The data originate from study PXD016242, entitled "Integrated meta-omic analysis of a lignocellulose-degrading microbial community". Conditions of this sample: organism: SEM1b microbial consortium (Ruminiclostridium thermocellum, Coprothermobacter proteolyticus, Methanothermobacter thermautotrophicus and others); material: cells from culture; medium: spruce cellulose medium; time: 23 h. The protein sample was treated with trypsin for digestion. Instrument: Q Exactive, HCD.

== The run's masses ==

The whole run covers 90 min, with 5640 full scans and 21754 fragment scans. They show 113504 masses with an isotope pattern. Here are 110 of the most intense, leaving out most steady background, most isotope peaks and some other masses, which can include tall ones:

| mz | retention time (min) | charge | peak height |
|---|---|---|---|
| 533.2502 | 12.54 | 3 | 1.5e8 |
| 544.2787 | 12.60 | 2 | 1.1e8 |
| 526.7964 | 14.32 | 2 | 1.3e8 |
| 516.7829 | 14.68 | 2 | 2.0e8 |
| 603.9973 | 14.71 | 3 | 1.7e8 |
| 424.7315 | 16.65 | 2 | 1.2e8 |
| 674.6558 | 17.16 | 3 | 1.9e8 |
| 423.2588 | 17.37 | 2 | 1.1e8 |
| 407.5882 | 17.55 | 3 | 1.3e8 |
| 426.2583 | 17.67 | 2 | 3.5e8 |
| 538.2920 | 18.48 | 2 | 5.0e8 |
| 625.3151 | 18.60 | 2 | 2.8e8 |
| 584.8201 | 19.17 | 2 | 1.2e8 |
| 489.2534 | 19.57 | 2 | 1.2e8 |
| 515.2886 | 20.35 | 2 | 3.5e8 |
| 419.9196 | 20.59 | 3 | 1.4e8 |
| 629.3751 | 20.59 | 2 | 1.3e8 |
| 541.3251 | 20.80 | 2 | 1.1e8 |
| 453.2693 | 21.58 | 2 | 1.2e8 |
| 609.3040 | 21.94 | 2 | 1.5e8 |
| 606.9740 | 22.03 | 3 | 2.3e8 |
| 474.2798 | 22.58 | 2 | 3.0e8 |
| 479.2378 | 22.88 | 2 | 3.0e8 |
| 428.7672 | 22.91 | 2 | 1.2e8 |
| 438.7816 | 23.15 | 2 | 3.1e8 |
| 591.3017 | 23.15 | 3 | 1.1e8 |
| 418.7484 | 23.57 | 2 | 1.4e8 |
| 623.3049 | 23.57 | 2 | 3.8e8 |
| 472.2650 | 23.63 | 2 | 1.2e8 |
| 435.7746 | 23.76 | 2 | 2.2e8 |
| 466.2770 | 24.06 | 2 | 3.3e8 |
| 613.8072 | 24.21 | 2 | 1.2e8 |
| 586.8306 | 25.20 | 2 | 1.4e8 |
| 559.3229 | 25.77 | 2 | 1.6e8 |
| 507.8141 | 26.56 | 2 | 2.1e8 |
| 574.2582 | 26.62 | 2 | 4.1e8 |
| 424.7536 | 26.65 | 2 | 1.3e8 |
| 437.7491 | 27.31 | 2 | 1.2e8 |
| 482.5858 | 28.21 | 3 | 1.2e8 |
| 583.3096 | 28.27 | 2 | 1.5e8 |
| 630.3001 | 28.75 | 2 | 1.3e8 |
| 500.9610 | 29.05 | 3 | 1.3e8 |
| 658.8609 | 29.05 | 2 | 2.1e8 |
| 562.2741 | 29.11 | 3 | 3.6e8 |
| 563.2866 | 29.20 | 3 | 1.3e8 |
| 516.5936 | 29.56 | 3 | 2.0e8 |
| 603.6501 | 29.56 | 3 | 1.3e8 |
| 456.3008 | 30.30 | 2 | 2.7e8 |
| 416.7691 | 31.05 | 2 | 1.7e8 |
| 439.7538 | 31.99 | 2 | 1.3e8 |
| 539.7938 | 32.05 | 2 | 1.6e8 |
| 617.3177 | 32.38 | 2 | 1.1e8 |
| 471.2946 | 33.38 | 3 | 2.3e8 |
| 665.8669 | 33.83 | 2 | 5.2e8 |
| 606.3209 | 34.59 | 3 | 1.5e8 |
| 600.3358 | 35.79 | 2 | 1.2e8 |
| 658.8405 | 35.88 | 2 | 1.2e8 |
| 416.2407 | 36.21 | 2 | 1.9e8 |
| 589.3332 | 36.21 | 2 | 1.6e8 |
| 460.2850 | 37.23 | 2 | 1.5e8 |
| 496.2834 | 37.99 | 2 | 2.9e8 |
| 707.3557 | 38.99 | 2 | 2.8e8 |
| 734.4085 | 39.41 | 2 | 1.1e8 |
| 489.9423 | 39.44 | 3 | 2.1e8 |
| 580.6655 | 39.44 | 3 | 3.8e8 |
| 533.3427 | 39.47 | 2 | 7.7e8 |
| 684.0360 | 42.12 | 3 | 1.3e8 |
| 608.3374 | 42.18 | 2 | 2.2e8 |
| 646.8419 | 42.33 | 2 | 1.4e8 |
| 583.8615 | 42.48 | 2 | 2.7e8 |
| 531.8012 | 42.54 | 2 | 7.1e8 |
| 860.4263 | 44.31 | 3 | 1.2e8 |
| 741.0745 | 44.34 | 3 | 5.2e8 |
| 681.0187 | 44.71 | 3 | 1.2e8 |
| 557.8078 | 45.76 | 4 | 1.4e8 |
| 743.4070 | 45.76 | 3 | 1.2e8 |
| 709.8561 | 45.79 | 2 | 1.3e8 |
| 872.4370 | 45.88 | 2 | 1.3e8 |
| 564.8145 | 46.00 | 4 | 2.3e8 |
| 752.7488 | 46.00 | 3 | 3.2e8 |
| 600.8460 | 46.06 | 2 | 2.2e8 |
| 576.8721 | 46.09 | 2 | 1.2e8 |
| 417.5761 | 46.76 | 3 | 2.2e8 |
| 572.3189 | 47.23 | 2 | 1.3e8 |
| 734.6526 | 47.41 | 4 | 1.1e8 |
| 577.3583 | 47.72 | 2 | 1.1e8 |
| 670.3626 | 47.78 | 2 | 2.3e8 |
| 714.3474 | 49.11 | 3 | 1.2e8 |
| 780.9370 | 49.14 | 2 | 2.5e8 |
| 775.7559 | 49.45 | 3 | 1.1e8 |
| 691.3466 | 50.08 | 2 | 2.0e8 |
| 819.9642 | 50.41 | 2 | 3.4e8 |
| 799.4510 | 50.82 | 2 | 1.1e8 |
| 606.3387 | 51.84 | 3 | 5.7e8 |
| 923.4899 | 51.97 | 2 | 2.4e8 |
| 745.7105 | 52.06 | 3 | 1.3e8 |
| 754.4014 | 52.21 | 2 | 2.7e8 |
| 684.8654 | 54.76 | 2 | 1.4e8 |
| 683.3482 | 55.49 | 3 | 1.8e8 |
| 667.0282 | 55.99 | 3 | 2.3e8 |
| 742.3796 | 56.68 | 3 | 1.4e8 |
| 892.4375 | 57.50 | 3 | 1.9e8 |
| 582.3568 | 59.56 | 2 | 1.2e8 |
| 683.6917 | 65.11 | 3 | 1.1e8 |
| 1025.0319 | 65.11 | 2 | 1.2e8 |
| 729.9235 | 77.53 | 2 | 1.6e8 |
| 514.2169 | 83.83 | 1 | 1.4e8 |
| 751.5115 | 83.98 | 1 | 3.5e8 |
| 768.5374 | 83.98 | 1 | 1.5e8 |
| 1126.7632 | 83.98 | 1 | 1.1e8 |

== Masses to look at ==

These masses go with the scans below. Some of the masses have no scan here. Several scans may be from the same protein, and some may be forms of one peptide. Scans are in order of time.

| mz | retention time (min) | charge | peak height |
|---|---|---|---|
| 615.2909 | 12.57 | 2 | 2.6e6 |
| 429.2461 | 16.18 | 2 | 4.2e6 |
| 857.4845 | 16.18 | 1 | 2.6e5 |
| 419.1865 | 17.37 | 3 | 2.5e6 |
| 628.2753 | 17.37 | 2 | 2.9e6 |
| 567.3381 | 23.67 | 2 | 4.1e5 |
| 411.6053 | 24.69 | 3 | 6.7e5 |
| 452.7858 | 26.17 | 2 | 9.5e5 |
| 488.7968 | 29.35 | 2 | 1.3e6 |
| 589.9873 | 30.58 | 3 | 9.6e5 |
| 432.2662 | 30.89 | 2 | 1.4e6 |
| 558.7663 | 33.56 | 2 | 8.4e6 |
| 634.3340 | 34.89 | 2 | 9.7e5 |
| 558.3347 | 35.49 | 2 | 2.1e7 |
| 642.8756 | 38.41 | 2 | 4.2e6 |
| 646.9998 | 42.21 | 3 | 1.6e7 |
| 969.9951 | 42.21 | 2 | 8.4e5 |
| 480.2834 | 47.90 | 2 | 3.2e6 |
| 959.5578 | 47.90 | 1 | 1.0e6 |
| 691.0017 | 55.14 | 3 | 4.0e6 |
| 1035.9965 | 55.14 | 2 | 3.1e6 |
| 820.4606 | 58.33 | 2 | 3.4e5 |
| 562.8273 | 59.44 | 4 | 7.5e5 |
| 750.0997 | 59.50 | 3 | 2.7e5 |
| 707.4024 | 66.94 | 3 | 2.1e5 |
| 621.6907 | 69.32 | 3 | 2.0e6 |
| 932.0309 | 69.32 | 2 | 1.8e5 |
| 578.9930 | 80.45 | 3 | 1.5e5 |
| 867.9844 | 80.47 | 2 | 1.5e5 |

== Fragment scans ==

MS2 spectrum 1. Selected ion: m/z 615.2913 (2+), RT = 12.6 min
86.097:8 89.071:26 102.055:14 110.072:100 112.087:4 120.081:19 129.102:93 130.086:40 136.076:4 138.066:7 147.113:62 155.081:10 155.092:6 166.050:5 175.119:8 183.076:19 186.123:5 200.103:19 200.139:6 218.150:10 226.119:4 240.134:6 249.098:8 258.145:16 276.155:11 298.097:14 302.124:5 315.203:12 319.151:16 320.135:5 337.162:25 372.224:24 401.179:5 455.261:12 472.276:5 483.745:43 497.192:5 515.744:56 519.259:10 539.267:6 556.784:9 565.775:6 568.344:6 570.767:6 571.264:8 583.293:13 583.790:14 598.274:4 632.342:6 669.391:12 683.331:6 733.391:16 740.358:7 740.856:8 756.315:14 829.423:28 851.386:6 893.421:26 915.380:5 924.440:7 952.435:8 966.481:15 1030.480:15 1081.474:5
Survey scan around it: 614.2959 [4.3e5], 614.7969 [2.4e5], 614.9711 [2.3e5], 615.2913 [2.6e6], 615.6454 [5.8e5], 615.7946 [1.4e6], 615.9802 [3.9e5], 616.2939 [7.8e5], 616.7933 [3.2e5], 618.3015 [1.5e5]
What each peak is:
147.113 → y1 +K
218.150 → y2 +A
315.203 → y3 +P
372.224 → y4 +G
519.259 → y5 +M(+15.99)
632.342 → y6 +I
733.391 → y7 +T
893.421 → y8 +C(+57.02)
1030.480 → y9 +H
515.744 → y9²⁺
200.103 → b2 +AQ
337.162 → b3 +H
497.192 → b4 +C(+57.02)
915.380 → b8
129.102 → y1-H2O
130.086 → y1-NH3
200.139 → y2-H2O
455.261 → y5-CH4SO
568.344 → y6-CH4SO
669.391 → y7-CH4SO
829.423 → y8-CH4SO
966.481 → y9-CH4SO
483.745 → y9-CH4SO²⁺
570.767 → y10-H2O²⁺
571.264 → y10-NH3²⁺
183.076 → b2-NH3
319.151 → b3-H2O
320.135 → b3-NH3
851.386 → b8-CH4SO
583.293 → precursor-CH4SO²⁺
155.081 → internal-GP
226.119 → internal-GPA
298.097 → internal-HC(+57.02)
86.097 → imm. L/I
110.072 → imm. H
583.790 → precursor-CH4SO²⁺ M+1
Matches: {"AQHC(+57.02)TIM(+15.99)GPAK": "99%"}
From: Glutamate dehydrogenase (gluD, F4LUC0, Tepidanaerobacter acetatoxydans)

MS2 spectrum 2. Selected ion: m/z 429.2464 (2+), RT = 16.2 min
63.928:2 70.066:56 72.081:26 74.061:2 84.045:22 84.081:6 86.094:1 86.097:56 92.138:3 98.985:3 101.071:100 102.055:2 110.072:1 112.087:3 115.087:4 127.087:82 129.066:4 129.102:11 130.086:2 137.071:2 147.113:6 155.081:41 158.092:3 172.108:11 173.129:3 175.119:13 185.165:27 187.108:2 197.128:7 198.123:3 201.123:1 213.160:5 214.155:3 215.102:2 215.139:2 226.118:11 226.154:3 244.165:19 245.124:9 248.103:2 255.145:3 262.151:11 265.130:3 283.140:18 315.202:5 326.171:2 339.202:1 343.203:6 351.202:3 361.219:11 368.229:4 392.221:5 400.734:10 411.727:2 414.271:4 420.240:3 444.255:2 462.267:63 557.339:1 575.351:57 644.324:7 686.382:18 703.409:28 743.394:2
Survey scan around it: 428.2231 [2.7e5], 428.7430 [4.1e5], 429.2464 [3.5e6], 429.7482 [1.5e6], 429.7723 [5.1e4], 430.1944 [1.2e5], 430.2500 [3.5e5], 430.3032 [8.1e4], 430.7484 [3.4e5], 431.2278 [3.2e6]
What each peak is:
175.119 → y1 +R
262.151 → y2 +S
361.219 → y3 +V
462.267 → y4 +T
575.351 → y5 +I
703.409 → y6 +Q
400.734 → y7²⁺ +P
155.081 → b2 +GP
283.140 → b3 +Q
158.092 → y1-NH3
245.124 → y2-NH3
444.255 → y4-H2O
557.339 → y5-H2O
686.382 → y6-NH3
392.221 → y7-NH3²⁺
137.071 → b2-H2O
265.130 → b3-H2O
127.087 → a2
255.145 → a3
420.240 → precursor-H2O²⁺
173.129 → internal-TV-CO
187.108 → internal-VS
197.128 → internal-IT-H2O
198.123 → internal-PQ-CO
201.123 → internal-TV
215.139 → internal-IT
226.118 → internal-PQ
339.202 → internal-PQI
70.066 → imm. P
72.081 → imm. V
74.061 → imm. T
84.045 → imm. Q-NH3
86.097 → imm. L/I
101.071 → imm. Q
112.087 → imm. R-NH3
Matches: {"GPQITVSR": "99%"}
From: Transcription termination/antitermination protein NusA (nusA, U4Q8N7, Tepidanaerobacter acetatoxydans)

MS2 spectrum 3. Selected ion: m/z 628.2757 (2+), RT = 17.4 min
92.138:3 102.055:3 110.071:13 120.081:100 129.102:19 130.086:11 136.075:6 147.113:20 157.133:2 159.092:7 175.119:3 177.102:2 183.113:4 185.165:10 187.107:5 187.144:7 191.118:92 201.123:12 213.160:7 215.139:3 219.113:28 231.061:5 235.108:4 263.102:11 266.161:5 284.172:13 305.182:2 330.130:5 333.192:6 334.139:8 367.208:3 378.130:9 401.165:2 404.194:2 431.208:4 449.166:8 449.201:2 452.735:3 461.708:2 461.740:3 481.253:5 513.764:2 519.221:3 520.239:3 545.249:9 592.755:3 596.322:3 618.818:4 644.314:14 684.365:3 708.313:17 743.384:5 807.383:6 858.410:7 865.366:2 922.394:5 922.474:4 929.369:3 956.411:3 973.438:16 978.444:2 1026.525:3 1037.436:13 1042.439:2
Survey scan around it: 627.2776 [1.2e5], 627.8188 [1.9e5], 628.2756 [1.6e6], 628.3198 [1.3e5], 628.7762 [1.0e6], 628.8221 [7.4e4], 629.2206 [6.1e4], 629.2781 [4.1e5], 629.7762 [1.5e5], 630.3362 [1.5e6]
What each peak is:
147.113 → y1 +K
284.172 → y2 +H
431.208 → y3 +M(+15.99)
545.249 → y4 +N
708.313 → y5 +Y
807.383 → y6 +V
404.194 → y6²⁺
461.708 → y7²⁺ +D
1037.436 → y8 +D
519.221 → y8²⁺
592.755 → y9²⁺ +F
219.113 → b2 +AF
334.139 → b3 +D
449.166 → b4 +D
129.102 → y1-H2O
130.086 → y1-NH3
266.161 → y2-H2O
367.208 → y3-CH4SO
481.253 → y4-CH4SO
644.314 → y5-CH4SO
743.384 → y6-CH4SO
858.410 → y7-CH4SO
973.438 → y8-CH4SO
191.118 → a2
231.061 → internal-DD
235.108 → internal-FD-CO
263.102 → internal-FD
330.130 → internal-DDV
378.130 → internal-FDD
110.071 → imm. H
120.081 → imm. F
136.075 → imm. Y
Matches: {"AFDDVYNM(+15.99)HK": "99%"}
From: Glutamate dehydrogenase (gluD, F4LUC0, Tepidanaerobacter acetatoxydans)

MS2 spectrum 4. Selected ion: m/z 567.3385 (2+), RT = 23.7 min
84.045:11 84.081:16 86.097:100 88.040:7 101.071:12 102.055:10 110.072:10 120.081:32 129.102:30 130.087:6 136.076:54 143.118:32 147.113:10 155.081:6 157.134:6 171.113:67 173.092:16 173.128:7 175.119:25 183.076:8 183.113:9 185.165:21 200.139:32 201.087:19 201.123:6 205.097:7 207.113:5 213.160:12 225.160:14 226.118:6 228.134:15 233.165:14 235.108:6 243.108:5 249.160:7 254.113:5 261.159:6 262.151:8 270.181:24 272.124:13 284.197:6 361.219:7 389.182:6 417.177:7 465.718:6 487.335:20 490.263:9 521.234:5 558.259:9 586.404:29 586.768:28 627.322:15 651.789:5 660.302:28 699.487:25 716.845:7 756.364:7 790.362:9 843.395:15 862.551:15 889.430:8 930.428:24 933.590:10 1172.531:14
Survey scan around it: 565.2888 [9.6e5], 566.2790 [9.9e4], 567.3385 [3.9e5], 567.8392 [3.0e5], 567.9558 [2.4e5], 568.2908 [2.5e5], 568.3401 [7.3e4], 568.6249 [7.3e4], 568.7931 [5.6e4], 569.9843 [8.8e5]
What each peak is:
175.119 → y1 +R
487.335 → y4 +AIK
586.404 → y5 +V
699.487 → y6 +L
862.551 → y7 +Y
933.590 → y8 +A
201.087 → b2 +Q(+0.98)A
272.124 → b3 +A
183.076 → b2-H2O
254.113 → b3-H2O
417.177 → b4-H2O
102.055 → a1
173.092 → a2
284.197 → internal-LVA
84.081 → imm. K-NH3
86.097 → imm. L/I
136.076 → imm. Y
Matches: {"Q(+0.98)AAYLVAIKR": "99%"}
From: Glutamate dehydrogenase (gluD, F4LUC0, Tepidanaerobacter acetatoxydans)

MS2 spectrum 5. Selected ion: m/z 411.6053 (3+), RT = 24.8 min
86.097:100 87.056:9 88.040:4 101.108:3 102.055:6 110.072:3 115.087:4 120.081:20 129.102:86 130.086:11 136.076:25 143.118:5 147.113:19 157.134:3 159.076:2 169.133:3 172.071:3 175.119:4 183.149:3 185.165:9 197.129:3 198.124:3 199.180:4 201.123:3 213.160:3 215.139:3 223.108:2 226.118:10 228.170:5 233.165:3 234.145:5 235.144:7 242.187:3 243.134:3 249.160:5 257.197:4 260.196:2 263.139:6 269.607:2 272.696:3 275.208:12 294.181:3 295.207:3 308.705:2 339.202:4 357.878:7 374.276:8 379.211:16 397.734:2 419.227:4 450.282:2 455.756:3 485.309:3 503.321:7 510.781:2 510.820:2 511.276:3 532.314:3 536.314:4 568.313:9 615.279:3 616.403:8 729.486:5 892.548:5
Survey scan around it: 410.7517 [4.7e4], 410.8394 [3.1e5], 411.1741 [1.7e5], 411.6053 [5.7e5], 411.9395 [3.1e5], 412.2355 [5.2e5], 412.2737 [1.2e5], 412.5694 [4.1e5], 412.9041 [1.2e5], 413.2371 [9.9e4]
What each peak is:
147.113 → y1 +K
275.208 → y2 +K
374.276 → y3 +V
503.321 → y4 +E
616.403 → y5 +L
308.705 → y5²⁺
729.486 → y6 +I
892.548 → y7 +Y
242.187 → b2 +IK
129.102 → y1-H2O
130.086 → y1-NH3
257.197 → y2-H2O
485.309 → y4-H2O
215.139 → internal-LE-CO
228.170 → internal-KV
235.144 → internal-VY-CO
243.134 → internal-LE
263.139 → internal-VY
86.097 → imm. L/I
101.108 → imm. K
102.055 → imm. E
136.076 → imm. Y
Matches: {"IKVYILEVKK": "99%"}
From: Transcription termination/antitermination protein NusA (nusA, U4Q8N7, Tepidanaerobacter acetatoxydans)

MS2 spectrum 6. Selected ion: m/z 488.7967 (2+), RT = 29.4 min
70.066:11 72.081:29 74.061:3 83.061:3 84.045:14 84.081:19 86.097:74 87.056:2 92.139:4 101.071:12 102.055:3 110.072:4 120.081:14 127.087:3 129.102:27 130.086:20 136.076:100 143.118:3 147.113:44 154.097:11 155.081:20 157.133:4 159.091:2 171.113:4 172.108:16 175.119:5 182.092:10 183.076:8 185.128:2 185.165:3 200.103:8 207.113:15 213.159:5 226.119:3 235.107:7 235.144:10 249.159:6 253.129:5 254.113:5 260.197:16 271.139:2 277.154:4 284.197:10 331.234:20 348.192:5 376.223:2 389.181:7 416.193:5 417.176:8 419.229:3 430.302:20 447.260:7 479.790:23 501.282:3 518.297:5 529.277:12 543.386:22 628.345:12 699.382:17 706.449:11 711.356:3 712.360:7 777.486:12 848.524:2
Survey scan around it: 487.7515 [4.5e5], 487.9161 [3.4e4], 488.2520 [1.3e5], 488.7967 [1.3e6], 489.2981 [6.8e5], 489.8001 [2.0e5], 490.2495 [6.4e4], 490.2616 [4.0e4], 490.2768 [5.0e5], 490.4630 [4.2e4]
What each peak is:
147.113 → y1 +K
260.197 → y2 +I
331.234 → y3 +A
430.302 → y4 +V
543.386 → y5 +L
706.449 → y6 +Y
777.486 → y7 +A
848.524 → y8 +A
200.103 → b2 +QA
271.139 → b3 +A
129.102 → y1-H2O
130.086 → y1-NH3
182.092 → b2-H2O
183.076 → b2-NH3
253.129 → b3-H2O
254.113 → b3-NH3
416.193 → b4-H2O
417.176 → b4-NH3
529.277 → b5-H2O
628.345 → b6-H2O
699.382 → b7-H2O
101.071 → a1
172.108 → a2
479.790 → precursor-H2O²⁺
143.118 → internal-VA-CO
157.133 → internal-AI-CO
171.113 → internal-VA
185.128 → internal-AI
185.165 → internal-LV-CO
207.113 → internal-AY-CO
213.159 → internal-LV
235.107 → internal-AY
249.159 → internal-YL-CO
277.154 → internal-YL
284.197 → internal-LVA
348.192 → internal-AYL
376.223 → internal-YLV
419.229 → internal-AAYL
447.260 → internal-AYLV
72.081 → imm. V
84.045 → imm. Q-NH3
84.081 → imm. K-NH3
86.097 → imm. L/I
136.076 → imm. Y
Matches: {"QAAYLVAIK": "99%"}
From: Glutamate dehydrogenase (gluD, F4LUC0, Tepidanaerobacter acetatoxydans)

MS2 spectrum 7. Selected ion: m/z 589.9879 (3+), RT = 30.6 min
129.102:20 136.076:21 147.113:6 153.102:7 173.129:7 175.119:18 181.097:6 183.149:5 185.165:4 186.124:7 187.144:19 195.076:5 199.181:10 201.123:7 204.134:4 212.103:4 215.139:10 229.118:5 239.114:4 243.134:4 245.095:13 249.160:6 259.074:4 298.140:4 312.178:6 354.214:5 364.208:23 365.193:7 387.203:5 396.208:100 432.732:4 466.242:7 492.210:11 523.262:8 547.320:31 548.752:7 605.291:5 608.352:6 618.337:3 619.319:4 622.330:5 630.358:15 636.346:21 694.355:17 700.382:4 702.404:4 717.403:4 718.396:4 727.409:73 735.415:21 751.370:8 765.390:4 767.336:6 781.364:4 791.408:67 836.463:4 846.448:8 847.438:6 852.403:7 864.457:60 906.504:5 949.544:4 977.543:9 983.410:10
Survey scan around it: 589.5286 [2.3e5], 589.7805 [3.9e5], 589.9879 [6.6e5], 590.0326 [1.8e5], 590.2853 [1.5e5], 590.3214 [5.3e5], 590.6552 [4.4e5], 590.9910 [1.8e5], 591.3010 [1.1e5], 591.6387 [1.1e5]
What each peak is:
175.119 → y1 +R
547.320 → y5
694.355 → y6 +M(+15.99)
791.408 → y7 +P
396.208 → y7²⁺
365.193 → b3 +INH
466.242 → b4 +T
523.262 → b5 +G
636.346 → b6 +L
735.415 → b7 +V
864.457 → b8 +E
432.732 → b8²⁺
977.543 → b9 +I
186.124 → y3-H2O²⁺
630.358 → y6-CH4SO
727.409 → y7-CH4SO
364.208 → y7-CH4SO²⁺
387.203 → y7-H2O²⁺
618.337 → b6-H2O
619.319 → b6-NH3
717.403 → b7-H2O
846.448 → b8-H2O
847.438 → b8-NH3
608.352 → a6
836.463 → a8
949.544 → a9
187.144 → internal-TL-CO
201.123 → internal-VE-CO
215.139 → internal-TL
229.118 → internal-VE
239.114 → internal-HT
243.134 → internal-EI
245.095 → internal-PM(+15.99)
Matches: {"INHTGLVEIPM(+15.99)GTTLR": "75%"}

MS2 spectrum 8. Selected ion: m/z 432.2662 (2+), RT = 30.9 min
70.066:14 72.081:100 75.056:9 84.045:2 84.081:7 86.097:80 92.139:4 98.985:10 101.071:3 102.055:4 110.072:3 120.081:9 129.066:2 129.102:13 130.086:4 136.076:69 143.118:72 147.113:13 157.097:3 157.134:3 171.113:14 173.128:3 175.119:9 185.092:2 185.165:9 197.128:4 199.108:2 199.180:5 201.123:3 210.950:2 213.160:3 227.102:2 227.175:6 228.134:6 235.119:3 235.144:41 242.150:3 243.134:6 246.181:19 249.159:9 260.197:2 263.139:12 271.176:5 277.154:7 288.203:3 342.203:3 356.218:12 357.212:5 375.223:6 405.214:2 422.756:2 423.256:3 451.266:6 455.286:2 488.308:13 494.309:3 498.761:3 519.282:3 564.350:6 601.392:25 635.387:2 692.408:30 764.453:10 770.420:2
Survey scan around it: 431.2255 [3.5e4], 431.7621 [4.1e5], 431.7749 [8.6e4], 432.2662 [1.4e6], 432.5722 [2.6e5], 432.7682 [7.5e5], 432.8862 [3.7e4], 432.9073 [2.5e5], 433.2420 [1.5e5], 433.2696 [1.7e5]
What each peak is:
147.113 → y1 +K
246.181 → y2 +V
375.223 → y3 +E
488.308 → y4 +L
601.392 → y5 +I
764.453 → y6 +Y
263.139 → b2 +VY
129.102 → y1-H2O
130.086 → y1-NH3
357.212 → y3-H2O
235.144 → a2
423.256 → precursor-H2O²⁺
199.180 → internal-IL-CO
227.175 → internal-IL
243.134 → internal-LE
249.159 → internal-YI-CO
277.154 → internal-YI
342.203 → internal-LEV
356.218 → internal-ILE
455.286 → internal-ILEV
519.282 → internal-YILE
72.081 → imm. V
84.045 → imm. E-H2O
84.081 → imm. K-NH3
86.097 → imm. L/I
102.055 → imm. E
136.076 → imm. Y
Matches: {"VYILEVK": "99%"}
From: Transcription termination/antitermination protein NusA (nusA, U4Q8N7, Tepidanaerobacter acetatoxydans)

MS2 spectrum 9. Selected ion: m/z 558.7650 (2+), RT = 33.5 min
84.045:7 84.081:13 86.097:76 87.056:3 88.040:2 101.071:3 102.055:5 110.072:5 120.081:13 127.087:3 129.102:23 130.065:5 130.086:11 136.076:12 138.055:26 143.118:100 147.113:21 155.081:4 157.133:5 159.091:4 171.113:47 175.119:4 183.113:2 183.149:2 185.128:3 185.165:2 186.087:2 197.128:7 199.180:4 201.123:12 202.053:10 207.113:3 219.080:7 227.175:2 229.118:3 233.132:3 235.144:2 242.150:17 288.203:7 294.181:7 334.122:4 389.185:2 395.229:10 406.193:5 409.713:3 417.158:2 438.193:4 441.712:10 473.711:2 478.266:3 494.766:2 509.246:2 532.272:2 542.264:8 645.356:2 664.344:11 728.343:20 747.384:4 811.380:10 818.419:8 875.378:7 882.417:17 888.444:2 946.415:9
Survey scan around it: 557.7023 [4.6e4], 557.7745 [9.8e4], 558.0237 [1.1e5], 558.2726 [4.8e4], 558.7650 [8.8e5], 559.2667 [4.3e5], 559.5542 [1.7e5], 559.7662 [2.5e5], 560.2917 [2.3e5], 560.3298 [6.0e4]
What each peak is:
147.113 → y1 +K
294.181 → y2 +F
395.229 → y3 +T
542.264 → y4 +M(+15.99)
728.343 → y5 +W
946.415 → y7 +SM
473.711 → y7²⁺
171.113 → b2 +GL
389.185 → b4 +SM
129.102 → y1-H2O
130.086 → y1-NH3
478.266 → y4-CH4SO
664.344 → y5-CH4SO
882.417 → y7-CH4SO
441.712 → y7-CH4SO²⁺
143.118 → a2
183.113 → internal-LS-H2O
201.123 → internal-LS
219.080 → internal-SM
334.122 → internal-WM(+15.99)
84.081 → imm. K-NH3
86.097 → imm. L/I
120.081 → imm. F
159.091 → imm. W
Matches: {"GLSMWM(+15.99)TFK": "99%"}
From: Glutamate dehydrogenase (gluD, F4LUC0, Tepidanaerobacter acetatoxydans)

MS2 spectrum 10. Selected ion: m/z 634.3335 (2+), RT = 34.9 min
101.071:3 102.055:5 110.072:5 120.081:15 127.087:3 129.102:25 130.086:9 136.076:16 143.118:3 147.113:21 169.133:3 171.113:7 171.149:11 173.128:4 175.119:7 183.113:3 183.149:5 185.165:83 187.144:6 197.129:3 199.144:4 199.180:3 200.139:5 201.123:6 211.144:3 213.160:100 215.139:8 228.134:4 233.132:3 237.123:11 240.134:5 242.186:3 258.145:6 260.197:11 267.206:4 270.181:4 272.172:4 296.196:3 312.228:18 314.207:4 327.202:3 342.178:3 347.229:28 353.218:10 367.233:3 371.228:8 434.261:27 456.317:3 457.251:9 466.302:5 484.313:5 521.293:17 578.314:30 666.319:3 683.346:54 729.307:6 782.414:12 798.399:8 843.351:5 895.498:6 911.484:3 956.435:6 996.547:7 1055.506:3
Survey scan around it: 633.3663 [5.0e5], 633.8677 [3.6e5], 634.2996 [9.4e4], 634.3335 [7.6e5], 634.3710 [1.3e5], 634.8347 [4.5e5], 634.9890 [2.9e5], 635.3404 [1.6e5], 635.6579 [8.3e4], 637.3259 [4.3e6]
What each peak is:
147.113 → y1 +K
260.197 → y2 +L
347.229 → y3 +S
434.261 → y4 +S
521.293 → y5 +S
578.314 → y6 +G
729.307 → y7 +C(+47.98)
843.351 → y8 +N
956.435 → y9 +I
1055.506 → y10 +V
213.160 → b2 +VL
312.228 → b3 +V
129.102 → y1-H2O
130.086 → y1-NH3
242.186 → y2-H2O
185.165 → a2
173.128 → internal-SL-CO
183.113 → internal-SL-H2O
200.139 → internal-IN-CO
201.123 → internal-SL
228.134 → internal-IN
327.202 → internal-VIN
Matches: {"VLVINC(+47.98)GSSSLK": "90%"}
From: Acetate kinase (ackA, F4LVK7, Tepidanaerobacter acetatoxydans)

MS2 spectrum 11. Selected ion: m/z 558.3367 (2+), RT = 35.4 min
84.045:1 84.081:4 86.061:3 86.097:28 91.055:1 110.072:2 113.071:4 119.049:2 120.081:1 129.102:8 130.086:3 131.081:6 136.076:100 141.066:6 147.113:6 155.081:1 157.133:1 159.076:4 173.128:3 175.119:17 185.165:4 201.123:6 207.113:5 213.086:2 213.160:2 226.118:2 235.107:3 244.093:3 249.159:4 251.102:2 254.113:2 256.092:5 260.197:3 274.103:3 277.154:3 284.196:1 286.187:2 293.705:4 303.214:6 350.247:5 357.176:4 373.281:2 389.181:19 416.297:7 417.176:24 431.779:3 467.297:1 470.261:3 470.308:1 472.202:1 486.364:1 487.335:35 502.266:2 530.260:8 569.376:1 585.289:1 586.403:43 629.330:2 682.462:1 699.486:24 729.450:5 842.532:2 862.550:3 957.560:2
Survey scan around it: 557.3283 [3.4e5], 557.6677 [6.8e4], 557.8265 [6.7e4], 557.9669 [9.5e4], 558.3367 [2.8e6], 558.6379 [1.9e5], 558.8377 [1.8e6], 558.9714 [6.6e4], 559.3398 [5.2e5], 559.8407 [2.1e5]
Against scan 4, the neutral mass is about 18.00 Da lighter. The peaks in common include that scan's y1, y4, y5, y6 and y7. Shifted by that mass: scan 4's b3 to 254.113.
What each peak is:
175.119 → y1 +R
303.214 → y2 +K
416.297 → y3 +I
487.335 → y4 +A
586.403 → y5 +V
293.705 → y5²⁺
699.486 → y6 +L
350.247 → y6²⁺
862.550 → y7 +Y
431.779 → y7²⁺
467.297 → y8²⁺ +A
254.113 → b3 +(-17.03)-QAA
417.176 → b4 +Y
530.260 → b5 +L
629.330 → b6 +V
286.187 → y2-NH3
470.308 → y4-NH3
569.376 → y5-NH3
682.462 → y6-NH3
84.045 → a1
155.081 → a2
226.118 → a3
389.181 → a4
502.266 → a5
185.165 → internal-LV-CO
207.113 → internal-AY-CO
213.160 → internal-LV
235.107 → internal-AY
249.159 → internal-YL-CO
277.154 → internal-YL
284.196 → internal-LVA
84.081 → imm. K-NH3
86.097 → imm. L/I
136.076 → imm. Y
Matches: {"(-17.03)-QAAYLVAIKR": "90%"}
From: Glutamate dehydrogenase (gluD, F4LUC0, Tepidanaerobacter acetatoxydans)

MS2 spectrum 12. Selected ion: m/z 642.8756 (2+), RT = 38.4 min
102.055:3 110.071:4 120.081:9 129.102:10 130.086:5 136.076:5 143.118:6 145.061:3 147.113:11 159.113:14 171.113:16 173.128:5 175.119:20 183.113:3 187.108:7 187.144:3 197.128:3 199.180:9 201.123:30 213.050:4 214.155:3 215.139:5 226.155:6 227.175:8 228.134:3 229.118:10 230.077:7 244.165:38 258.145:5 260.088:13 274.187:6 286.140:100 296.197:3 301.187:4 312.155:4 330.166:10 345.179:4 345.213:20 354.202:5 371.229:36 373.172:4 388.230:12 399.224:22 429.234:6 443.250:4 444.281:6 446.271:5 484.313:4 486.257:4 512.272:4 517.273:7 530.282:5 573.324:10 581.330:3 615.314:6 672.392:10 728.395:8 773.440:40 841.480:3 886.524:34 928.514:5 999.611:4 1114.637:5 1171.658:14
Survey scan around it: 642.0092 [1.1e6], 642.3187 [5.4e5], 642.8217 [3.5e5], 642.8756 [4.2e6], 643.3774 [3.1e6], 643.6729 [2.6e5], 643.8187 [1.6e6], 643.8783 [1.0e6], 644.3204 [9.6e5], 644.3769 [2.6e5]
What each peak is: nothing assigned
Matches: none found

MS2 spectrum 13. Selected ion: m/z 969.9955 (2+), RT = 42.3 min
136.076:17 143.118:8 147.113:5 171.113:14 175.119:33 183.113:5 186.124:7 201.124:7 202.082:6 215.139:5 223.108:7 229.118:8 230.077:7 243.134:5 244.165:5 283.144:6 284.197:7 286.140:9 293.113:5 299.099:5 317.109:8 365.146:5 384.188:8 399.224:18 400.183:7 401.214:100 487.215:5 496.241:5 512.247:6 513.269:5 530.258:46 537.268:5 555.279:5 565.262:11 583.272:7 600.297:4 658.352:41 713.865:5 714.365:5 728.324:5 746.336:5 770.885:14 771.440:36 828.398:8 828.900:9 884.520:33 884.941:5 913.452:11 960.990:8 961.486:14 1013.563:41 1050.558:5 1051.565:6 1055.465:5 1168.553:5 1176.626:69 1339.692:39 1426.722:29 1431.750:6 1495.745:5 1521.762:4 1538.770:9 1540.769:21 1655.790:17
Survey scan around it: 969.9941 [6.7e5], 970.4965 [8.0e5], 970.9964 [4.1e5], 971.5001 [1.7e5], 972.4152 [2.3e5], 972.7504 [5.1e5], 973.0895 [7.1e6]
What each peak is:
175.119 → y1 +R
401.214 → y3 +PE
530.258 → y4 +E
658.352 → y5 +K
771.440 → y6 +L
884.520 → y7 +L
1013.563 → y8 +E
1176.626 → y9 +Y
171.113 → b2 +LG
284.197 → b3 +L
384.188 → y3-NH3
512.247 → y4-H2O
143.118 → a2
960.990 → precursor-NH3²⁺
215.139 → internal-LE-CO
243.134 → internal-LE
293.113 → internal-YE
136.076 → imm. Y
961.486 → precursor-NH3²⁺ M+1
Matches: {"LGLEDSFYELLKEPER isolated at M+1": "95%", "LGLDESFYELLKEPER isolated at M+1": "5%"}
From: Glutamate dehydrogenase (gluD, F4LUC0, Tepidanaerobacter acetatoxydans)

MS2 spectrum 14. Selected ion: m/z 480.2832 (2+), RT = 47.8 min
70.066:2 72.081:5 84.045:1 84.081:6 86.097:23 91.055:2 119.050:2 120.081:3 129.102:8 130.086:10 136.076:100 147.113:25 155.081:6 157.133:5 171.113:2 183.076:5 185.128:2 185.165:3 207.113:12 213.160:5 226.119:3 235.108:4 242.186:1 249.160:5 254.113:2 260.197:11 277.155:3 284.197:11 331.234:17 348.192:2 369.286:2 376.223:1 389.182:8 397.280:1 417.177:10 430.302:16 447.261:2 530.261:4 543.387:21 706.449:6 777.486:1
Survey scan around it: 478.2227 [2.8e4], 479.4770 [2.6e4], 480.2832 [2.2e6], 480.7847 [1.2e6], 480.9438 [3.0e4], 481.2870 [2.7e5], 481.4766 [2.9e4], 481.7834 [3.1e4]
Compared with scan 6, this peptide measures about 17.03 Da lighter. Shared peaks include scan 6's y1, y2, y3, y4, y5, y6 and y7. Shifted by that mass: that scan's b2 to 183.076, b3 to 254.113.
What each peak is:
147.113 → y1 +K
260.197 → y2 +I
331.234 → y3 +A
430.302 → y4 +V
543.387 → y5 +L
706.449 → y6 +Y
777.486 → y7 +A
183.076 → b2 +(-17.03)-QA
254.113 → b3 +A
417.177 → b4 +Y
530.261 → b5 +L
129.102 → y1-H2O
130.086 → y1-NH3
242.186 → y2-H2O
84.045 → a1
155.081 → a2
226.119 → a3
389.182 → a4
157.133 → internal-AI-CO
171.113 → internal-VA
185.128 → internal-AI
185.165 → internal-LV-CO
207.113 → internal-AY-CO
213.160 → internal-LV
235.108 → internal-AY
249.160 → internal-YL-CO
277.155 → internal-YL
284.197 → internal-LVA
348.192 → internal-AYL
376.223 → internal-YLV
397.280 → internal-LVAI
447.261 → internal-AYLV
72.081 → imm. V
84.081 → imm. K-NH3
86.097 → imm. L/I
136.076 → imm. Y
Matches: {"(-17.03)-QAAYLVAIK": "99%"}
From: Glutamate dehydrogenase (gluD, F4LUC0, Tepidanaerobacter acetatoxydans)

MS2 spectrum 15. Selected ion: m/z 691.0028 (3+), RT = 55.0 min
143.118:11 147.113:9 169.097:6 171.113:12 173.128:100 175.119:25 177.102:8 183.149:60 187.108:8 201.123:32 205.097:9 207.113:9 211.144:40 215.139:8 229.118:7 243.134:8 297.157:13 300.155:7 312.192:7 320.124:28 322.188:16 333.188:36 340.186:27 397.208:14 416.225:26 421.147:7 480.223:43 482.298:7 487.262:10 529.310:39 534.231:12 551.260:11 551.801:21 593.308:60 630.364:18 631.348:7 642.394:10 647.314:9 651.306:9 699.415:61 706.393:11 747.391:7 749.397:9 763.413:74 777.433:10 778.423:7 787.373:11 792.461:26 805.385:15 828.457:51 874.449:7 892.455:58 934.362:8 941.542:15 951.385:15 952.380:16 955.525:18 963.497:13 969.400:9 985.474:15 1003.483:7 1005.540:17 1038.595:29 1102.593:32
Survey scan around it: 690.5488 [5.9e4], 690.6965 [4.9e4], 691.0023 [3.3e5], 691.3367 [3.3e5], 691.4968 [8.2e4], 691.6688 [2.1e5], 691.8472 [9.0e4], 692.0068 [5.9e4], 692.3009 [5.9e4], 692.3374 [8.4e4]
What each peak is:
175.119 → y1 +R
333.188 → y3 +GT
480.223 → y4 +M(+15.99)
593.308 → y5 +I
297.157 → y5²⁺
706.393 → y6 +I
763.413 → y7 +G
892.455 → y8 +E
1005.540 → y9 +L
1102.593 → y10 +P
551.801 → y10²⁺
201.123 → b2 +SI
416.225 → y4-CH4SO
529.310 → y5-CH4SO
642.394 → y6-CH4SO
699.415 → y7-CH4SO
828.457 → y8-CH4SO
874.449 → y8-H2O
941.542 → y9-CH4SO
1038.595 → y10-CH4SO
951.385 → b9-NH3
173.128 → a2
143.118 → internal-GI-CO
171.113 → internal-GI
177.102 → internal-GF-CO
183.149 → internal-PL-CO
205.097 → internal-GF
211.144 → internal-PL
215.139 → internal-IE-CO
243.134 → internal-IE
300.155 → internal-LEG
312.192 → internal-TPL
340.186 → internal-PLE
397.208 → internal-PLEG
Matches: {"SIEN(+0.98)SMGFTPLEGIIM(+15.99)GTR isolated at M+1": "90%"}
From: Acetate kinase (ackA, F4LVK7, Tepidanaerobacter acetatoxydans)

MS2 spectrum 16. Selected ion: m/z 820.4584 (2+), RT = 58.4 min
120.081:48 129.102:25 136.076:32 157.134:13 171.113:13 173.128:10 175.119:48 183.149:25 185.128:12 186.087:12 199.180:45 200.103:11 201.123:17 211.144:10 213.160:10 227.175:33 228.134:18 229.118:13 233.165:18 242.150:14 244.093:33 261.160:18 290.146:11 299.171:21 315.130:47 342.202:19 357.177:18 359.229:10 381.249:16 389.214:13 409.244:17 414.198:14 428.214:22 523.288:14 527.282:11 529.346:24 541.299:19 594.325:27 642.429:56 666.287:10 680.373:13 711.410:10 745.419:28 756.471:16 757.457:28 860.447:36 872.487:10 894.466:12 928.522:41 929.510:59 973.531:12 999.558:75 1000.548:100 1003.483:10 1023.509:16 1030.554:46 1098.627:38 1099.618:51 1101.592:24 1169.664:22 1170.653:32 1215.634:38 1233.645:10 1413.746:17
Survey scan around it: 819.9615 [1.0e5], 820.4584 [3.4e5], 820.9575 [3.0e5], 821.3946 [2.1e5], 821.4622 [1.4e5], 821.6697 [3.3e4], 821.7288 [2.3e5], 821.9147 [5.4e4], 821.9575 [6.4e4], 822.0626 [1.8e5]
What each peak is: nothing assigned
Matches: none found
Seems to contain ions of: LLDQAVAGDNIGALLR (2+), giving y1 175.119, b2 227.175, b3 342.202, y5 529.346, b5 541.299, y6 642.429, y7 756.471, y9 928.522, y10 999.558, y11 1098.627, y12 1169.664

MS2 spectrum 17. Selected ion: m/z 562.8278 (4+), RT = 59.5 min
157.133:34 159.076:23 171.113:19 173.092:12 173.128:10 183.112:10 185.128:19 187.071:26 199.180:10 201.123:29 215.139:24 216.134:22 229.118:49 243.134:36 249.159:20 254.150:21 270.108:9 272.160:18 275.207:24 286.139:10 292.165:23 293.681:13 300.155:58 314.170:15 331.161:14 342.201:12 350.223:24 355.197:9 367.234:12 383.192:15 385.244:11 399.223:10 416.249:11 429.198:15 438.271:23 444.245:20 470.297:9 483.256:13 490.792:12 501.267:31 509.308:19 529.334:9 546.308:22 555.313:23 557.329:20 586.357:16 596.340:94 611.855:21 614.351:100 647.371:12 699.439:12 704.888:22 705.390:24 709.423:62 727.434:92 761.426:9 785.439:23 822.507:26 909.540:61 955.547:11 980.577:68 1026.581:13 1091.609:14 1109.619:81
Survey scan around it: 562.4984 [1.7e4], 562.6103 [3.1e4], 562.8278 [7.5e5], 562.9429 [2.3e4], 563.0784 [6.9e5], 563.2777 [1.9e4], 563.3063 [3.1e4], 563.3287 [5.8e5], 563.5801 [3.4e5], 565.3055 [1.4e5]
What each peak is:
275.207 → y2 +KK
438.271 → y3 +Y
509.308 → y4 +A
596.340 → y5 +S
709.423 → y6 +I
822.507 → y7 +L
909.540 → y8 +S
980.577 → y9 +A
490.792 → y9²⁺
1109.619 → y10 +E
555.313 → y10²⁺
611.855 → y11²⁺ +L
647.371 → y12²⁺ +A
704.888 → y13²⁺ +D
761.426 → y14²⁺ +L
171.113 → b2 +GI
501.267 → b5 +SKD
614.351 → b6 +I
727.434 → b7 +L
955.547 → b9 +LD
1026.581 → b10 +A
1091.609 → y10-H2O
546.308 → y10-H2O²⁺
483.256 → b5-H2O
586.357 → a6
699.439 → a7
157.133 → internal-AL-CO
159.076 → internal-AS
173.128 → internal-IS-CO
183.112 → internal-IS-H2O
185.128 → internal-AL
187.071 → internal-DA
201.123 → internal-IS
215.139 → internal-LE-CO
216.134 → internal-SK
229.118 → internal-DI
243.134 → internal-LE
254.150 → internal-ASL-H2O
272.160 → internal-ASL
292.165 → internal-YK
300.155 → internal-LDA
314.170 → internal-ALE
331.161 → internal-SKD
342.201 → internal-DIL
385.244 → internal-ASLI
429.198 → internal-DALE
444.245 → internal-ISKD
470.297 → internal-KDIL
705.390 → y13²⁺ M+1
Matches: {"GISKDILLDALEASLISAYKK": "99%"}
From: Transcription termination/antitermination protein NusA (nusA, U4Q8N7, Tepidanaerobacter acetatoxydans)

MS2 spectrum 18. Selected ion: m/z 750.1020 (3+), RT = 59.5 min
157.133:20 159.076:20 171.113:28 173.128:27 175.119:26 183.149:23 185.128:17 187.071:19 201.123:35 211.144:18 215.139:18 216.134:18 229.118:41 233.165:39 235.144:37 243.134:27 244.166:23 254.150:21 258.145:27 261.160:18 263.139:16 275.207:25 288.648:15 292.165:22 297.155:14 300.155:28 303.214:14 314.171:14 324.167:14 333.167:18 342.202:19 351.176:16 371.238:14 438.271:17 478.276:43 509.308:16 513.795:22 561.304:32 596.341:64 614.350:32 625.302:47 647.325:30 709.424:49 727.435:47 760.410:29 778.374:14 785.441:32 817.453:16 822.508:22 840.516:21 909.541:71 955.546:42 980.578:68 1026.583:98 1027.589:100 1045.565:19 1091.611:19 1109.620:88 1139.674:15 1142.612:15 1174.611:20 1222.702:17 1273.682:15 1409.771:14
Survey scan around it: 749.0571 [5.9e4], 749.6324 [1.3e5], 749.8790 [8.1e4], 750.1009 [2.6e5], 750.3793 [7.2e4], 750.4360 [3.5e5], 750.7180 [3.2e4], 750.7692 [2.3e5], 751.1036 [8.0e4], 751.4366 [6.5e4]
The same neutral mass as scan 17, in a different charge state and at about the same time. The peaks in common include that scan's y3, y4, y5, y6, y7, y8, y9 and y10.
What each peak is:
275.207 → y2 +KK
438.271 → y3 +Y
509.308 → y4 +A
596.341 → y5 +S
709.424 → y6 +I
822.508 → y7 +L
909.541 → y8 +S
980.578 → y9 +A
1109.620 → y10 +E
1222.702 → y11 +L
171.113 → b2 +GI
258.145 → b3 +S
614.350 → b6 +KDI
727.435 → b7 +L
840.516 → b8 +L
955.546 → b9 +D
478.276 → b9²⁺
1026.583 → b10 +A
513.795 → b10²⁺
1139.674 → b11 +L
1091.611 → y10-H2O
157.133 → internal-AL-CO
159.076 → internal-AS
173.128 → internal-IS-CO
185.128 → internal-AL
187.071 → internal-DA
201.123 → internal-IS
215.139 → internal-LE-CO
216.134 → internal-SK
229.118 → internal-DI
243.134 → internal-LE
292.165 → internal-YK
300.155 → internal-LDA
314.171 → internal-ALE
342.202 → internal-DIL
1027.589 → b10 M+1
Matches: {"GISKDILLDALEASLISAYKK": "99%"}
From: Transcription termination/antitermination protein NusA (nusA, U4Q8N7, Tepidanaerobacter acetatoxydans)

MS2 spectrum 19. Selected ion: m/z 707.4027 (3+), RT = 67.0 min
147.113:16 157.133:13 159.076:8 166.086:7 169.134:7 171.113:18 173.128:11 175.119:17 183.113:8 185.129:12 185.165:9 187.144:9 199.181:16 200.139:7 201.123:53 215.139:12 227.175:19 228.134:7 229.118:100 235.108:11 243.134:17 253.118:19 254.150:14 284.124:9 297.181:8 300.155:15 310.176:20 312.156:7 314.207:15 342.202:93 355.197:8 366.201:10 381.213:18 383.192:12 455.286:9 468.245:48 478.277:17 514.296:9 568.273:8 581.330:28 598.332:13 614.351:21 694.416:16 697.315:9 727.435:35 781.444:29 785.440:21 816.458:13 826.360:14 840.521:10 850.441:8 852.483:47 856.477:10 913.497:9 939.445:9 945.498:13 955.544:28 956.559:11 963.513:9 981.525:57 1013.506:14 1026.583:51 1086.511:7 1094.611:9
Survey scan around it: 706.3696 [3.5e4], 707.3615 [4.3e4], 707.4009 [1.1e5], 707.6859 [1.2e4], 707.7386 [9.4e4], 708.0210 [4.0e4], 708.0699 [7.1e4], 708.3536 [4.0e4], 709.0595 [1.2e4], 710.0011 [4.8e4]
Relative to scan 17, the neutral mass is about 128.10 Da lighter. The peaks in common include that scan's b2, b6, b7, b9 and b10. Shifted by that mass: that scan's y2 to 147.113 (y1 here), y3 to 310.176 (y2 here), y4 to 381.213 (y3 here), y5 to 468.245 (y4 here), y6 to 581.330 (y5 here).
What each peak is:
147.113 → y1 +K
310.176 → y2 +Y
381.213 → y3 +A
468.245 → y4 +S
581.330 → y5 +I
694.416 → y6 +L
781.444 → y7 +S
852.483 → y8 +A
981.525 → y9 +E
1094.611 → y10 +L
171.113 → b2 +GI
614.351 → b6
727.435 → b7 +L
840.521 → b8 +L
955.544 → b9 +D
478.277 → b9²⁺
1026.583 → b10 +A
963.513 → y9-H2O
300.155 → internal-LDA
314.207 → internal-SLI
342.202 → internal-DIL
455.286 → internal-DILL
Matches: {"GISKDILLDALEASLISAYK": "99%"}
From: Transcription termination/antitermination protein NusA (nusA, U4Q8N7, Tepidanaerobacter acetatoxydans)

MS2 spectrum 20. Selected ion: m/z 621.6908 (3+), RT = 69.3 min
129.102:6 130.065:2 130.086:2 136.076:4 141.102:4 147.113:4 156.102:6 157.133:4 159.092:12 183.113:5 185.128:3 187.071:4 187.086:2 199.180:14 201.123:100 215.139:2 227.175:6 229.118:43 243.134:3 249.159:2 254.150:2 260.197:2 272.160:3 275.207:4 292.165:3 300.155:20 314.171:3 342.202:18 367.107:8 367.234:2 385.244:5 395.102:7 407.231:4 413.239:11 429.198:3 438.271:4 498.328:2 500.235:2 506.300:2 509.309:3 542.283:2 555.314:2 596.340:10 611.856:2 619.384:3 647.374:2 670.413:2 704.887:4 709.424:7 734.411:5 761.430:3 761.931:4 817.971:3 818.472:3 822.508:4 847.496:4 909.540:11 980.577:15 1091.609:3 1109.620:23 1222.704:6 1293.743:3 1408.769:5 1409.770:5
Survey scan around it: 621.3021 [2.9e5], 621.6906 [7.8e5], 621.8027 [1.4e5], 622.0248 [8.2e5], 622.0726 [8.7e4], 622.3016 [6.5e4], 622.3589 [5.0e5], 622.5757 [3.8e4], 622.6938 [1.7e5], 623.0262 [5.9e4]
Compared with scan 17, the neutral mass is about 385.23 Da lighter. Recurring here: scan 17's y8, y9, y10, y10²⁺, y11²⁺, y12²⁺, y13²⁺ and y14²⁺. Shifted by that mass: scan 17's b6 to 229.118 (b2 here), b7 to 342.202 (b3 here).
What each peak is:
147.113 → y1 +K
275.207 → y2 +K
438.271 → y3 +Y
509.309 → y4 +A
596.340 → y5 +S
709.424 → y6 +I
822.508 → y7 +L
909.540 → y8 +S
980.577 → y9 +A
1109.620 → y10 +E
555.314 → y10²⁺
1222.704 → y11 +L
611.856 → y11²⁺
1293.743 → y12 +A
647.374 → y12²⁺
1408.769 → y13 +D
704.887 → y13²⁺
761.430 → y14²⁺ +L
817.971 → y15²⁺ +L
229.118 → b2 +DI
342.202 → b3 +L
129.102 → y1-H2O
130.086 → y1-NH3
1091.609 → y10-H2O
201.123 → a2
157.133 → internal-AL-CO
185.128 → internal-AL
187.071 → internal-DA
199.180 → internal-IL-CO
215.139 → internal-LE-CO
227.175 → internal-IL
243.134 → internal-LE
254.150 → internal-ASL-H2O
272.160 → internal-ASL
292.165 → internal-YK
300.155 → internal-LDA
314.171 → internal-ALE
385.244 → internal-ASLI
413.239 → internal-LLDA
429.198 → internal-DALE
136.076 → imm. Y
761.931 → y14²⁺ M+1
818.472 → y15²⁺ M+1
1409.770 → y13 M+1
Matches: {"DILLDALEASLISAYKK": "99%"}
From: Transcription termination/antitermination protein NusA (nusA, U4Q8N7, Tepidanaerobacter acetatoxydans)

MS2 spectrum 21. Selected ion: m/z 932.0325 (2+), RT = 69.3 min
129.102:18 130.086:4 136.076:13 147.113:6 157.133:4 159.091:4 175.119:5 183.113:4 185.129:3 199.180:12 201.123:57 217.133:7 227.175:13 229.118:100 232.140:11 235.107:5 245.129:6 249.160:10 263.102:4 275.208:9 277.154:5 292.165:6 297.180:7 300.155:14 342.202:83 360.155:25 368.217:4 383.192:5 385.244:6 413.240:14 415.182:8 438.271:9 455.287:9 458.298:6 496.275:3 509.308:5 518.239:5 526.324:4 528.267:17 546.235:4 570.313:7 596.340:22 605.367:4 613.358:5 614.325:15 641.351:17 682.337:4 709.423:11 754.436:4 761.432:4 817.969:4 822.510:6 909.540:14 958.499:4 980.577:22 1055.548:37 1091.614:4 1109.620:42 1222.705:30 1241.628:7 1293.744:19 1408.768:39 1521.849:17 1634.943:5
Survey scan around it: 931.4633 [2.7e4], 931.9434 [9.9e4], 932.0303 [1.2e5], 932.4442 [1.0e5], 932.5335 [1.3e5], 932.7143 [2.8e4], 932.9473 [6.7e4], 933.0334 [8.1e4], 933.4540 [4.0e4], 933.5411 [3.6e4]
The same neutral mass as scan 20, at another charge and at about the same time. Shared peaks include scan 20's y8, y9, y10, y11, y12, y13, y14²⁺ and y15²⁺.
What each peak is:
147.113 → y1 +K
275.208 → y2 +K
438.271 → y3 +Y
509.308 → y4 +A
596.340 → y5 +S
709.423 → y6 +I
822.510 → y7 +L
909.540 → y8 +S
980.577 → y9 +A
1109.620 → y10 +E
1222.705 → y11 +L
1293.744 → y12 +A
1408.768 → y13 +D
1521.849 → y14 +L
761.432 → y14²⁺
1634.943 → y15 +L
817.969 → y15²⁺
229.118 → b2 +DI
342.202 → b3 +L
455.287 → b4 +L
570.313 → b5 +D
641.351 → b6 +A
754.436 → b7 +L
129.102 → y1-H2O
130.086 → y1-NH3
1091.614 → y10-H2O
201.123 → a2
613.358 → a6
157.133 → internal-AL-CO
185.129 → internal-AL
199.180 → internal-IL-CO
227.175 → internal-IL
235.107 → internal-AY
292.165 → internal-YK
300.155 → internal-LDA
385.244 → internal-ASLI
413.240 → internal-LLDA
136.076 → imm. Y
Matches: {"DILLDALEASLISAYKK": "99%"}
From: Transcription termination/antitermination protein NusA (nusA, U4Q8N7, Tepidanaerobacter acetatoxydans)

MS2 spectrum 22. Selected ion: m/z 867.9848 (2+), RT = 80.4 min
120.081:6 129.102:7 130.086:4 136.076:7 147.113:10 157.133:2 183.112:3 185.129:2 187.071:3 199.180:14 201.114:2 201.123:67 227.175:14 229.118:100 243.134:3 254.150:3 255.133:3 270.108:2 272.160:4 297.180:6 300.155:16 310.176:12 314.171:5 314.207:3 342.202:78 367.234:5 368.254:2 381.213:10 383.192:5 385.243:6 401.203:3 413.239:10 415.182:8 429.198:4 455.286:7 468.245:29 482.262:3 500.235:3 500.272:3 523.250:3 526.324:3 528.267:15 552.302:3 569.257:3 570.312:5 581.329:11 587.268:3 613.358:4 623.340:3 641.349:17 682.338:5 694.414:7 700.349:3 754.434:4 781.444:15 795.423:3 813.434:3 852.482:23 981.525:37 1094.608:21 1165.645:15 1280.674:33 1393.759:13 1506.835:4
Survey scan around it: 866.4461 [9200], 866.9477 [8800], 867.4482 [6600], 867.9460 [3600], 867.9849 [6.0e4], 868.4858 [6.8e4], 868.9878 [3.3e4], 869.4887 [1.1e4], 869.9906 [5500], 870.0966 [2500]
Relative to scan 21, the neutral mass is about 128.10 Da lighter. The peaks in common include scan 21's b2, b3, b4, b5, b6, b7 and y1. Moved by the same mass: that scan's y3 to 310.176 (y2 here), y4 to 381.213 (y3 here), y5 to 468.245 (y4 here), y6 to 581.329 (y5 here), y7 to 694.414 (y6 here).
What each peak is:
147.113 → y1 +K
310.176 → y2 +Y
381.213 → y3 +A
468.245 → y4 +S
581.329 → y5 +I
694.414 → y6 +L
781.444 → y7 +S
852.482 → y8 +A
981.525 → y9 +E
1094.608 → y10 +L
1165.645 → y11 +A
1280.674 → y12 +D
1393.759 → y13 +L
1506.835 → y14 +L
229.118 → b2 +DI
342.202 → b3 +L
455.286 → b4 +L
570.312 → b5 +D
641.349 → b6 +A
754.434 → b7 +L
129.102 → y1-H2O
130.086 → y1-NH3
482.262 → y9-H2O²⁺
552.302 → b5-H2O
623.340 → b6-H2O
201.123 → a2
314.207 → a3
613.358 → a6
157.133 → internal-AL-CO
185.129 → internal-AL
187.071 → internal-DA
199.180 → internal-IL-CO
227.175 → internal-IL
243.134 → internal-LE
254.150 → internal-ASL-H2O
272.160 → internal-ASL
300.155 → internal-LDA
314.171 → internal-ALE
385.243 → internal-ASLI
401.203 → internal-LEAS
413.239 → internal-LLDA
429.198 → internal-DALE
136.076 → imm. Y
Matches: {"DILLDALEASLISAYK": "99%"}
From: Transcription termination/antitermination protein NusA (nusA, U4Q8N7, Tepidanaerobacter acetatoxydans)

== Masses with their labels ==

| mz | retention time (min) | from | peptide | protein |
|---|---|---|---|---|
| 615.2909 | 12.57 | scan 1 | AQHC(+57.02)TIM(+15.99)GPAK | gluD |
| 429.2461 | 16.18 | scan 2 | GPQITVSR | nusA |
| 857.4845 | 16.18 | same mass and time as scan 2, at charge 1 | GPQITVSR | nusA |
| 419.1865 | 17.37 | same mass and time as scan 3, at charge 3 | AFDDVYNM(+15.99)HK | gluD |
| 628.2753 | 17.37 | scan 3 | AFDDVYNM(+15.99)HK | gluD |
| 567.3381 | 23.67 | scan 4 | Q(+0.98)AAYLVAIKR | gluD |
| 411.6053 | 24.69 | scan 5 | IKVYILEVKK | nusA |
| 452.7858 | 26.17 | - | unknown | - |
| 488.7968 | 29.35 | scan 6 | QAAYLVAIK | gluD |
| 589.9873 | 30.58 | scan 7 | INHTGLVEIPM(+15.99)GTTLR (uncertain) | - |
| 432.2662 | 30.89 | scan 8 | VYILEVK | nusA |
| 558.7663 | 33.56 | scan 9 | GLSMWM(+15.99)TFK | gluD |
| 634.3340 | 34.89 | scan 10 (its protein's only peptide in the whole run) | VLVINC(+47.98)GSSSLK | ackA (rests on one peptide) |
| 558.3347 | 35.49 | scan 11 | (-17.03)-QAAYLVAIKR | gluD |
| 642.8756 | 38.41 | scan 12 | unknown | - |
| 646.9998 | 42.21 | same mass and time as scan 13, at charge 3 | LGLEDSFYELLKEPER isolated at M+1 | gluD |
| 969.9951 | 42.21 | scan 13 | LGLEDSFYELLKEPER isolated at M+1 | gluD |
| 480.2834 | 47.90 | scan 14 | (-17.03)-QAAYLVAIK | gluD |
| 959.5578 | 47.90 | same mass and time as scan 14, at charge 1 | (-17.03)-QAAYLVAIK | gluD |
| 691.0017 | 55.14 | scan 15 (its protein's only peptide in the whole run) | SIEN(+0.98)SMGFTPLEGIIM(+15.99)GTR isolated at M+1 | ackA (rests on one peptide) |
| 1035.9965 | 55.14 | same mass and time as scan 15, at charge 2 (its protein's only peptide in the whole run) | SIEN(+0.98)SMGFTPLEGIIM(+15.99)GTR isolated at M+1 | ackA (rests on one peptide) |
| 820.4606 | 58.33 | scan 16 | unknown | - |
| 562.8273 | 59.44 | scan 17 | GISKDILLDALEASLISAYKK | nusA |
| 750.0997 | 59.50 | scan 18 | GISKDILLDALEASLISAYKK | nusA |
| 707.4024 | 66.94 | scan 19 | GISKDILLDALEASLISAYK | nusA |
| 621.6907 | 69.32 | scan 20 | DILLDALEASLISAYKK | nusA |
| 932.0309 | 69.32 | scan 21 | DILLDALEASLISAYKK | nusA |
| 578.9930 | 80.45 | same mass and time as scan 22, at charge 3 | DILLDALEASLISAYK | nusA |
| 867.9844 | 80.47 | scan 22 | DILLDALEASLISAYK | nusA |

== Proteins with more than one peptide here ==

- Scans 1, 3, 4, 6, 9, 11, 13 and 14: 6 peptides of Glutamate dehydrogenase (gluD, F4LUC0, Tepidanaerobacter acetatoxydans). These scans cover residues 22-37, 60-70, 86-94, 384-393 and 401-410 of its 421 residues.
- Scans 2, 5, 8, 17, 18, 19, 20, 21 and 22: 7 peptides of Transcription termination/antitermination protein NusA (nusA, U4Q8N7, Tepidanaerobacter acetatoxydans). These scans cover residues 23-43, 184-193 and 197-204 of its 363 residues.
- Scans 10 and 15: 2 peptides of Acetate kinase (ackA, F4LVK7, Tepidanaerobacter acetatoxydans). These scans cover residues 4-15 and 224-242 of its 400 residues.